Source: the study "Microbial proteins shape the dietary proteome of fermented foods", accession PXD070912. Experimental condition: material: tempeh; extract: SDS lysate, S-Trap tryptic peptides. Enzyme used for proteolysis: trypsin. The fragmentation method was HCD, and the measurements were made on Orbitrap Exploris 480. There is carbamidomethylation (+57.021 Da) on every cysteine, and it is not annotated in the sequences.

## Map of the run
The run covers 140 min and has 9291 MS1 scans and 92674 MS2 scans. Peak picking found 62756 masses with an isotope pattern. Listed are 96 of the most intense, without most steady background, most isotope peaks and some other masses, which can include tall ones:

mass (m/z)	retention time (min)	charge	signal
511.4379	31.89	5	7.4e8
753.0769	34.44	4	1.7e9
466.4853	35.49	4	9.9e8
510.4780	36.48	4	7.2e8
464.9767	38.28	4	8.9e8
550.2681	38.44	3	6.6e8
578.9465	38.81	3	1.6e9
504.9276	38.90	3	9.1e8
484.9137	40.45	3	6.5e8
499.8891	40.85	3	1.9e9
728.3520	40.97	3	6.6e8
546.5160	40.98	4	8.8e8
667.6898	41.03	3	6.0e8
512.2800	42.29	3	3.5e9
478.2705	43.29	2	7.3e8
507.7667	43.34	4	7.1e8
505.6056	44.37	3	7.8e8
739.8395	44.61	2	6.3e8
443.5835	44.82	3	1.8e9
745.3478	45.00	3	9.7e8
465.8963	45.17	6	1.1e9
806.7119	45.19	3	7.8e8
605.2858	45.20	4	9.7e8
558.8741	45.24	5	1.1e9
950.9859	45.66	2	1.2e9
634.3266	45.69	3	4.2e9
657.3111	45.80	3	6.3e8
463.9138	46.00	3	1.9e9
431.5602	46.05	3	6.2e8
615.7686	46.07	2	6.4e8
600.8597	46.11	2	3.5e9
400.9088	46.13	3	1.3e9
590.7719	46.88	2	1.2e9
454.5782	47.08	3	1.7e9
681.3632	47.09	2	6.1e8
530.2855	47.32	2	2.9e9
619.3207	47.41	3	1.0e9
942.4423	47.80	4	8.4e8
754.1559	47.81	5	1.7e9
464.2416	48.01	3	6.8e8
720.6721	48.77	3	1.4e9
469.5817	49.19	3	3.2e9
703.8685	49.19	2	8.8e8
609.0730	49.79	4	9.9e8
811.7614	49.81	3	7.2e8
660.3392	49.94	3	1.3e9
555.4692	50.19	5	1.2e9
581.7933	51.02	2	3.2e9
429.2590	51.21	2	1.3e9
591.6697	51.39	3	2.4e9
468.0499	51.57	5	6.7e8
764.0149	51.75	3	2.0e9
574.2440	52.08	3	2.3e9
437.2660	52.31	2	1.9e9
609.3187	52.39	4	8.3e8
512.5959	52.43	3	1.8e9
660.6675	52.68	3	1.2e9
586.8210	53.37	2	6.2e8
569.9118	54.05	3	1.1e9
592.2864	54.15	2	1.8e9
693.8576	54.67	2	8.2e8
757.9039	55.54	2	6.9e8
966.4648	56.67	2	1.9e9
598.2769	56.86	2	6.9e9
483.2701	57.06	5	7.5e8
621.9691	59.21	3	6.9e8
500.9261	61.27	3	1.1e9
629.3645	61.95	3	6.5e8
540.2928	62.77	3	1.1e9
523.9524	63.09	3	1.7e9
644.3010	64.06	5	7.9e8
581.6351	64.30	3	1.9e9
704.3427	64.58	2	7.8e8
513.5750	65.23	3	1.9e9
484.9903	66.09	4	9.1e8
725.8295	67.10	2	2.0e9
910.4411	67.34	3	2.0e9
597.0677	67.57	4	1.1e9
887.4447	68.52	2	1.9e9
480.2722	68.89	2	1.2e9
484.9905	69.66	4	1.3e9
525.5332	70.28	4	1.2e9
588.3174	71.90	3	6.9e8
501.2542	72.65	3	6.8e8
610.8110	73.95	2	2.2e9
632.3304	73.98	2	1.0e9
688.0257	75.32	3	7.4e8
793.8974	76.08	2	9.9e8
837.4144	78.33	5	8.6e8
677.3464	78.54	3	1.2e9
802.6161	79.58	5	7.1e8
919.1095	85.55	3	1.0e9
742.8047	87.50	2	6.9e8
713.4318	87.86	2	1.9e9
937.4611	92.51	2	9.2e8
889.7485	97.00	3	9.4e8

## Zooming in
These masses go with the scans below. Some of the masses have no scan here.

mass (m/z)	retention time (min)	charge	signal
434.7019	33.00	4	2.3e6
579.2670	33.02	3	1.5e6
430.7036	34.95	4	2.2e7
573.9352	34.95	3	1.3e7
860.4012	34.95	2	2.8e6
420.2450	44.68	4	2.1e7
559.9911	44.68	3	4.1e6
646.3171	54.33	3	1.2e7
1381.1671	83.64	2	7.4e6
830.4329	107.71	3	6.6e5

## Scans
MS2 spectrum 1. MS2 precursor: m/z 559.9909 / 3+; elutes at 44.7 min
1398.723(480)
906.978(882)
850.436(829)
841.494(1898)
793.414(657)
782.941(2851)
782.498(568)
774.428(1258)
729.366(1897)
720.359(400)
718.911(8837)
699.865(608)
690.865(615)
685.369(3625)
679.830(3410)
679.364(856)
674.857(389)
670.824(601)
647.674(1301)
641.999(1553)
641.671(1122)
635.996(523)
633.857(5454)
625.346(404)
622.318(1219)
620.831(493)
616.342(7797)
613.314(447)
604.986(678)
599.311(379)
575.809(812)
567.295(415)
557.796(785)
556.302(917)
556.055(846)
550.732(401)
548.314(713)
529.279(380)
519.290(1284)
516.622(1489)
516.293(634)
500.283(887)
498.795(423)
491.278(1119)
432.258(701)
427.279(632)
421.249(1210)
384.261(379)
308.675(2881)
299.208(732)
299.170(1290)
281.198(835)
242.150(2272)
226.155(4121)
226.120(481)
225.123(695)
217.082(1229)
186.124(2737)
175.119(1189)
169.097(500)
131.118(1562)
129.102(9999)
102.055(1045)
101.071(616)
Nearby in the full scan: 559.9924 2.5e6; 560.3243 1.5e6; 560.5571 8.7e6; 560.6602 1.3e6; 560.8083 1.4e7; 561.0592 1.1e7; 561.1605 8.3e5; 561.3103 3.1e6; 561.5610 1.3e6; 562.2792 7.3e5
Match: IQGIPHLRPAEYKR
Estimated confidence: 0.90
Peak annotations:
| m/z | ion |
|---|---|
| 101.071 | immonium Q |
| 102.055 | immonium E |
| 175.119 | y1 |
| 225.123 | b2-NH3 |
| 242.150 | b2 |
| 299.170 | b3 |
| 625.346 | y10-NH3++ |
| 633.857 | y10++ |
| 718.911 | y12++ |
| 774.428 | y13-NH3++ |
| 782.941 | y13++ |

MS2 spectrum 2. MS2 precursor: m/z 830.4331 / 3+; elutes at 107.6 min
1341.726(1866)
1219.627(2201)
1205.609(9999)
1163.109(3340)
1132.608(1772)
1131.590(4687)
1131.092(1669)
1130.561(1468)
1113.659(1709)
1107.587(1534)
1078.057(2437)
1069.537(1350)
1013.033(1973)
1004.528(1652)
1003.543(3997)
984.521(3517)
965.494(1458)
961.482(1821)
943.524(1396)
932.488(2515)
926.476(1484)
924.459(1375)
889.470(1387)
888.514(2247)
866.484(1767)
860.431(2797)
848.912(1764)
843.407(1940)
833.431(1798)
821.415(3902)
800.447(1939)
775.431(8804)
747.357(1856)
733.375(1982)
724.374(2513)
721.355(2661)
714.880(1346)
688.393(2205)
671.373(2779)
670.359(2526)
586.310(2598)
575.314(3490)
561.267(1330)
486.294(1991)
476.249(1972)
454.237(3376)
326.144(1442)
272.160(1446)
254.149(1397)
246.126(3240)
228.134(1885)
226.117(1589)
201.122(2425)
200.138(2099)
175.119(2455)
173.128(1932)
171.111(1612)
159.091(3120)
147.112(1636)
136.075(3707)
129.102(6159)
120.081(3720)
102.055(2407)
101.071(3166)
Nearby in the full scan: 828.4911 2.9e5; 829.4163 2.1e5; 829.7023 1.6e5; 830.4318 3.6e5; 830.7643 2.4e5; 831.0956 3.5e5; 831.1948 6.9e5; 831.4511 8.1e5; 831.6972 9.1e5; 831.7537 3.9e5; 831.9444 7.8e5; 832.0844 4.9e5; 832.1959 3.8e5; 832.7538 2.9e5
Match: YNSPVWISNSPIQDISLVEATR
Estimated confidence: 0.99
Peak annotations:
| m/z | ion |
|---|---|
| 101.071 | immonium Q |
| 102.055 | immonium E |
| 136.075 | immonium Y |
| 159.091 | immonium W |
| 175.119 | y1 |
| 476.249 | y4 |
| 561.267 | b5 |
| 575.314 | y5 |
| 671.373 | y12++ |
| 688.393 | y6 |
| 714.880 | y13++ |
| 775.431 | y7 |
| 843.407 | b7-NH3 |
| 860.431 | b7 |
| 888.514 | y8 |
| 1003.543 | y9 |
| 1131.590 | y10 |
| 1341.726 | y12 |

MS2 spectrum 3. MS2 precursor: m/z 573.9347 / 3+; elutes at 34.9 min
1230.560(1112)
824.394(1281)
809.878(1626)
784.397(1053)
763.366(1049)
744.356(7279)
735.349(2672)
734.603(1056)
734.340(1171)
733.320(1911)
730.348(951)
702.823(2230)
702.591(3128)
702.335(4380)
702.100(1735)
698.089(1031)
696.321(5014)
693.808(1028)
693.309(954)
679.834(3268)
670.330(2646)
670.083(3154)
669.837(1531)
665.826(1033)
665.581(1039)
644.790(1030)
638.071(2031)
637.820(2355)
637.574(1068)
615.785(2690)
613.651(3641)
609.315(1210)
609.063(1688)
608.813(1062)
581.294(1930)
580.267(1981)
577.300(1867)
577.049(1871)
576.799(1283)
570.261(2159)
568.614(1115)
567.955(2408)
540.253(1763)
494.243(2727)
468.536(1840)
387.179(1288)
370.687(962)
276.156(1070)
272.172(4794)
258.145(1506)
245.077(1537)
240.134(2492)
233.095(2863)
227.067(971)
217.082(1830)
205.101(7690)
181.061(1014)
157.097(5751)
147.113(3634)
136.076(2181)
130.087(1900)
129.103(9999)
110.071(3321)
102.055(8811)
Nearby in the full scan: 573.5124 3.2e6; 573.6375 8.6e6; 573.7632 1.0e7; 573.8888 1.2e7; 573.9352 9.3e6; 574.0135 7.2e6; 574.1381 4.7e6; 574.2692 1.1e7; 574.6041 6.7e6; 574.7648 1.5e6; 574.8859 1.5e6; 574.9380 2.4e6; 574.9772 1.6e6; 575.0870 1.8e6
Match: TMEKGGEYKDYAAEK
Estimated confidence: 0.99
Peak annotations:
| m/z | ion |
|---|---|
| 102.055 | immonium E |
| 129.103 | y1-H2O |
| 130.087 | y1-NH3 |
| 136.076 | immonium Y |
| 147.113 | y1 |
| 205.101 | a2 |
| 233.095 | b2 |
| 258.145 | y2-H2O |
| 276.156 | y2 |
| 494.243 | y8++ |
| 540.253 | y14+++ |
| 570.261 | b10++ |
| 581.294 | y5 |
| 615.785 | y11++ |
| 679.834 | y12++ |
| 696.321 | y6 |
| 733.320 | b7 |
| 735.349 | y13-H2O++ |
| 744.356 | y13++ |
| 809.878 | y14++ |
| 1230.560 | y11 |

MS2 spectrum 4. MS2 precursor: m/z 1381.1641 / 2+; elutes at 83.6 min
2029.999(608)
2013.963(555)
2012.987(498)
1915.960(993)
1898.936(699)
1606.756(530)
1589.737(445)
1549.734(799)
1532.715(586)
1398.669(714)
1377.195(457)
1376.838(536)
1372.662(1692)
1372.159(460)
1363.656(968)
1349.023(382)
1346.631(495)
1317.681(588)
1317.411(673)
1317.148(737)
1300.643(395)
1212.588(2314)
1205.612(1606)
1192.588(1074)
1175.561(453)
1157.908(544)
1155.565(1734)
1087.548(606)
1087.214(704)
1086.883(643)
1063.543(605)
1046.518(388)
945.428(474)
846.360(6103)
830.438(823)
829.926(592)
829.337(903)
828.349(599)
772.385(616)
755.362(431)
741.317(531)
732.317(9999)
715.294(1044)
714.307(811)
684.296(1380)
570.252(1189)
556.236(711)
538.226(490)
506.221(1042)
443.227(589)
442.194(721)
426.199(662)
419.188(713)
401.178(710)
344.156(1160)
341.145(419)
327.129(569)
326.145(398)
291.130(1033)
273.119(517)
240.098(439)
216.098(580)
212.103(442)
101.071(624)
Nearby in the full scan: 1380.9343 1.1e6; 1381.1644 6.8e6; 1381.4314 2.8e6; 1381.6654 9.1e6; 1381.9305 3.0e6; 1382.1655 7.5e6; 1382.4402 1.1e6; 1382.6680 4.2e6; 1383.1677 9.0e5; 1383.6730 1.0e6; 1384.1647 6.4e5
Match: QSQVSELKYEGNWGPLVNPESQQGS
Estimated confidence: 0.99
Peak annotations:
| m/z | ion |
|---|---|
| 101.071 | a1 |
| 212.103 | int(NP) |
| 216.098 | b2 |
| 273.119 | y3-H2O |
| 291.130 | y3 |
| 326.145 | b3-H2O |
| 327.129 | b3-NH3 |
| 341.145 | int(NPE) |
| 344.156 | b3 |
| 401.178 | y4-H2O |
| 419.188 | y4 |
| 426.199 | b4-NH3 |
| 442.194 | int(PESQ) |
| 443.227 | b4 |
| 506.221 | y5 |
| 570.252 | int(PESQQ) |
| 714.307 | y7-H2O |
| 715.294 | y7-NH3 |
| 732.317 | y7 |
| 755.362 | b7-NH3 |
| 772.385 | b7 |
| 828.349 | y8-H2O |
| 829.337 | y8-NH3 |
| 846.360 | y8 |
| 945.428 | y9 |
| 1046.518 | b9-NH3 |
| 1063.543 | b9 |
| 1155.565 | y11 |
| 1175.561 | b10-NH3 |
| 1192.588 | b10 |
| 1212.588 | y12 |
| 1346.631 | b12-NH3 |
| 1363.656 | b12 |
| 1372.159 | precursor-H2O++ |
| 1398.669 | y13 |
| 1532.715 | b13-NH3 |
| 1549.734 | b13 |
| 1589.737 | b14-NH3 |
| 1606.756 | b14 |
| 1898.936 | b17-NH3 |
| 1915.960 | b17 |
| 2012.987 | b18-NH3 |
| 2029.999 | b18 |

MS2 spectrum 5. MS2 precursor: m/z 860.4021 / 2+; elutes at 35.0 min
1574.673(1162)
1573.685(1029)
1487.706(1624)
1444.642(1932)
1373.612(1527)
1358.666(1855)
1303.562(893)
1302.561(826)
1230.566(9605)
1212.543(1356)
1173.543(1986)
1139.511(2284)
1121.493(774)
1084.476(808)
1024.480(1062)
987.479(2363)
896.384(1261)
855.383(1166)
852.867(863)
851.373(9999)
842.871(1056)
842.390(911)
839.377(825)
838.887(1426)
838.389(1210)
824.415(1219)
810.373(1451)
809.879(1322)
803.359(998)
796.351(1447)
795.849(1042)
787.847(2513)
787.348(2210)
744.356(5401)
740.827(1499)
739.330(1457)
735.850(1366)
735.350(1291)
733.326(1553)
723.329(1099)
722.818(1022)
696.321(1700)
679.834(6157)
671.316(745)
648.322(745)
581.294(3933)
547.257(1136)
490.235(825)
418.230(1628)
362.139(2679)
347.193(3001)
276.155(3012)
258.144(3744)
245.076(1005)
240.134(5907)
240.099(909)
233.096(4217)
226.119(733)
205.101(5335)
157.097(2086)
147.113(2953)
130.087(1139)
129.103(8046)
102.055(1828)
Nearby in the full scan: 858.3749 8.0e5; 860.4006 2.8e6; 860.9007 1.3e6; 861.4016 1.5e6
The same neutral mass as scan 3, at another charge and at about the same time. Recurring here: that scan's y1, y2, y5, y6, y11, y12++, y13++ and y14++.
Match: TMEKGGEYKDYAAEK
Estimated confidence: 0.99
Peak annotations:
| m/z | ion |
|---|---|
| 102.055 | immonium E |
| 129.103 | y1-H2O |
| 130.087 | y1-NH3 |
| 147.113 | y1 |
| 205.101 | a2 |
| 233.096 | b2 |
| 258.144 | y2-H2O |
| 276.155 | y2 |
| 347.193 | y3 |
| 362.139 | b3 |
| 418.230 | y4 |
| 490.235 | b4 |
| 547.257 | b5 |
| 581.294 | y5 |
| 671.316 | y12-NH3++ |
| 679.834 | y12++ |
| 696.321 | y6 |
| 722.818 | b13++ |
| 733.326 | b7 |
| 735.350 | y13-H2O++ |
| 735.850 | y13-H2O++ isotope |
| 744.356 | y13++ |
| 787.348 | b14++ |
| 787.847 | b14++ isotope |
| 809.879 | y14++ |
| 810.373 | y14++ isotope |
| 824.415 | y7 |
| 896.384 | b8 |
| 987.479 | y8 |
| 1024.480 | b9 |
| 1121.493 | b10-H2O |
| 1139.511 | b10 |
| 1173.543 | y10 |
| 1230.566 | y11 |
| 1302.561 | b11 |
| 1303.562 | b11 isotope |
| 1358.666 | y12 |
| 1373.612 | b12 |
| 1444.642 | b13 |
| 1487.706 | y13 |
| 1573.685 | b14 |

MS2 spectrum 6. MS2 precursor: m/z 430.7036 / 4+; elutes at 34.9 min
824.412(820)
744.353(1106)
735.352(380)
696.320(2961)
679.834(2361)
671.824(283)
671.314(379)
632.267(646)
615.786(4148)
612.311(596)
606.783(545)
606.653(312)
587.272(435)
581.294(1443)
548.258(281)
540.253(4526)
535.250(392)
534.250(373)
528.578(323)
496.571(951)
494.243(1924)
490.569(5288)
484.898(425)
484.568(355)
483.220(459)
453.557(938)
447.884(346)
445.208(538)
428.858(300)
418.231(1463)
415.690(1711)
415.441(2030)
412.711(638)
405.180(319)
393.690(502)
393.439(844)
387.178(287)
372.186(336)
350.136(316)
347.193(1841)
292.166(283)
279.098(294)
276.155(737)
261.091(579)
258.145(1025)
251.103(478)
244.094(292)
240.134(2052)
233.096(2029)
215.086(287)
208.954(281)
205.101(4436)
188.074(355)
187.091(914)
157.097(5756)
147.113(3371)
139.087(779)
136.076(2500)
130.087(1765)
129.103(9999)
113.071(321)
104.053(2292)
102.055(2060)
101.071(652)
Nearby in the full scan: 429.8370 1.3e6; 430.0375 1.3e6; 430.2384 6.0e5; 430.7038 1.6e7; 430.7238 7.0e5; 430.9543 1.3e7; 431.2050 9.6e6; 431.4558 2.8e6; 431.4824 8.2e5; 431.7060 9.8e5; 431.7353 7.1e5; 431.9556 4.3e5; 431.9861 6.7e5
The same neutral mass as scan 3, at another charge and at about the same time. The peaks in common include that scan's y2, y5, y6, y8++, y11++, y12++, y13++ and y14+++.
Match: TMEKGGEYKDYAAEK
Estimated confidence: 0.99
Peak annotations:
| m/z | ion |
|---|---|
| 102.055 | immonium E |
| 104.053 | immonium M |
| 129.103 | y1-H2O |
| 130.087 | y1-NH3 |
| 136.076 | immonium Y |
| 147.113 | y1 |
| 205.101 | a2 |
| 215.086 | b2-H2O |
| 233.096 | b2 |
| 244.094 | int(GGE) |
| 251.103 | int(DY-CO) |
| 258.145 | y2-H2O |
| 261.091 | int(ME) |
| 276.155 | y2 |
| 279.098 | int(DY) |
| 292.166 | int(YK) |
| 347.193 | y3 |
| 350.136 | int(GEY) |
| 372.186 | int(EKGG) |
| 412.711 | y7++ |
| 418.231 | y4 |
| 453.557 | y12+++ |
| 494.243 | y8++ |
| 496.571 | y13+++ |
| 540.253 | y14+++ |
| 581.294 | y5 |
| 587.272 | y10++ |
| 606.783 | y11-H2O++ |
| 615.786 | y11++ |
| 671.314 | y12-NH3++ |
| 679.834 | y12++ |
| 696.320 | y6 |
| 735.352 | y13-H2O++ |
| 744.353 | y13++ |
| 824.412 | y7 |

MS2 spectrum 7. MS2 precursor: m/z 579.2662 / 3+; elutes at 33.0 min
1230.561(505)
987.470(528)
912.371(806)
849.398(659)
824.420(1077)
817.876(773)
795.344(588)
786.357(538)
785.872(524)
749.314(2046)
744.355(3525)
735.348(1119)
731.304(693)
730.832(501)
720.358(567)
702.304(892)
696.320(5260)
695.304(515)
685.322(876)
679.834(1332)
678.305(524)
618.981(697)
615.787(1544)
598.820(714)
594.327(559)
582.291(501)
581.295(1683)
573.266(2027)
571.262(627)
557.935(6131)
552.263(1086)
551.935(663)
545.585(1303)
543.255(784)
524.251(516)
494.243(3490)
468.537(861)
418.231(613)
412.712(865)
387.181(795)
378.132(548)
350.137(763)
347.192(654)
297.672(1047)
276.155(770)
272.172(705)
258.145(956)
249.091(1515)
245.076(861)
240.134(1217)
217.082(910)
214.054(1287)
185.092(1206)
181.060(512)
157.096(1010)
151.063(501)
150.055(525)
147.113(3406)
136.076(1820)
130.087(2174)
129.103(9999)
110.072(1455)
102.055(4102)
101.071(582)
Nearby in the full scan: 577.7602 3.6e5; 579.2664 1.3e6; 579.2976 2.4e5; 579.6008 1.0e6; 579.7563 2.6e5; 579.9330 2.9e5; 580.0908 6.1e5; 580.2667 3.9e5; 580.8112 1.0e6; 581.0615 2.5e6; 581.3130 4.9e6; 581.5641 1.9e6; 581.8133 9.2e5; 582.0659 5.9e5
Against scan 5, the neutral mass is about 15.99 Da heavier. Recurring here: that scan's y4, y5, y6, y7, y8, y11, y12++ and y13++. Shifted by that mass, divided by the ion's charge: scan 5's b3 to 378.132, b7 to 749.314, b8 to 912.371, b14++ to 795.344, y14++ to 817.876.
Match: TM(ox)EKGGEYKDYAAEK
Estimated confidence: 0.99
Peak annotations:
| m/z | ion |
|---|---|
| 102.055 | immonium E |
| 129.103 | y1-H2O |
| 130.087 | y1-NH3 |
| 136.076 | immonium Y |
| 147.113 | y1 |
| 185.092 | b2-CH4SO |
| 249.091 | b2 |
| 258.145 | y2-H2O |
| 276.155 | y2 |
| 347.192 | y3 |
| 350.137 | a3 |
| 378.132 | b3 |
| 412.712 | y7++ |
| 418.231 | y4 |
| 494.243 | y8++ |
| 545.585 | y14+++ |
| 557.935 | precursor-CH4SO+++ |
| 573.266 | precursor-H2O+++ |
| 581.295 | y5 |
| 615.787 | y11++ |
| 678.305 | y6-H2O |
| 679.834 | y12++ |
| 695.304 | b12++ |
| 696.320 | y6 |
| 731.304 | b7-H2O |
| 735.348 | y13-H2O++ |
| 744.355 | y13++ |
| 749.314 | b7 |
| 785.872 | y14-CH4SO++ |
| 795.344 | b14++ |
| 817.876 | y14++ |
| 824.420 | y7 |
| 912.371 | b8 |
| 987.470 | y8 |
| 1230.561 | y11 |

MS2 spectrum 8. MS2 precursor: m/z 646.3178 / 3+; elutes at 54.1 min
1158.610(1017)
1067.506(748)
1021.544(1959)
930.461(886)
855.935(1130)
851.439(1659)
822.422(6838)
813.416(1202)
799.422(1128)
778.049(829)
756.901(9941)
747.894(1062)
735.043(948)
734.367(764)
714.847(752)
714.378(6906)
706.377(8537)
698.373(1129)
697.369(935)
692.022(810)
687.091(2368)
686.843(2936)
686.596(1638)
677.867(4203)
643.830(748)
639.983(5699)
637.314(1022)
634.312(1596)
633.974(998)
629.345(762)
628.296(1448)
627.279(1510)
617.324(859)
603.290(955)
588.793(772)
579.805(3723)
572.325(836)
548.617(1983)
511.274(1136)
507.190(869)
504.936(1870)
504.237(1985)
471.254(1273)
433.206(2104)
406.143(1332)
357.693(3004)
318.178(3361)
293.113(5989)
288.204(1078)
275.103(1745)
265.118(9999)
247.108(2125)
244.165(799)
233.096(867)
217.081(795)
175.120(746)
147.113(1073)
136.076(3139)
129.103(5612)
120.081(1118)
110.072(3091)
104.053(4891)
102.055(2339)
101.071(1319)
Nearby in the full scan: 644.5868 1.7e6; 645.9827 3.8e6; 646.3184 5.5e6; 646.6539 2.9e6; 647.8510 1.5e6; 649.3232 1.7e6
Match: AYM(ox)KGPDHGIHPLAN(deam)GGGK
Estimated confidence: 0.95
Next best: AYMKGP(ox)DHGIHPLAN(deam)GGGK [0.05]
Peak annotations for the first candidate:
| m/z | ion |
|---|---|
| 104.053 | immonium M |
| 110.072 | immonium H |
| 129.103 | y1-H2O |
| 136.076 | immonium Y |
| 147.113 | y1 |
| 247.108 | b4-NH3++ |
| 318.178 | y4 |
| 357.693 | y8++ |
| 433.206 | y5 |
| 504.237 | y6 |
| 511.274 | y11++ |
| 579.805 | y12++ |
| 617.324 | y7 |
| 637.314 | y13++ |
| 714.378 | y8 |
| 851.439 | y9 |
| 1021.544 | y11 |
| 1158.610 | y12 |

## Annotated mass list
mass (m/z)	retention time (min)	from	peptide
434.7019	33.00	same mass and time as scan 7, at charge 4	TM(ox)EKGGEYKDYAAEK
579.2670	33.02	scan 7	TM(ox)EKGGEYKDYAAEK
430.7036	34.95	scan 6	TMEKGGEYKDYAAEK
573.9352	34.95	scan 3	TMEKGGEYKDYAAEK
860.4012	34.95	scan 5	TMEKGGEYKDYAAEK
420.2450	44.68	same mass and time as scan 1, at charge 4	IQGIPHLRPAEYKR
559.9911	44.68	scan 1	IQGIPHLRPAEYKR
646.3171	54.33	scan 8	AYM(ox)KGPDHGIHPLAN(deam)GGGK (site uncertain)
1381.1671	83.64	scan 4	QSQVSELKYEGNWGPLVNPESQQGS
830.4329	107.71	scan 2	YNSPVWISNSPIQDISLVEATR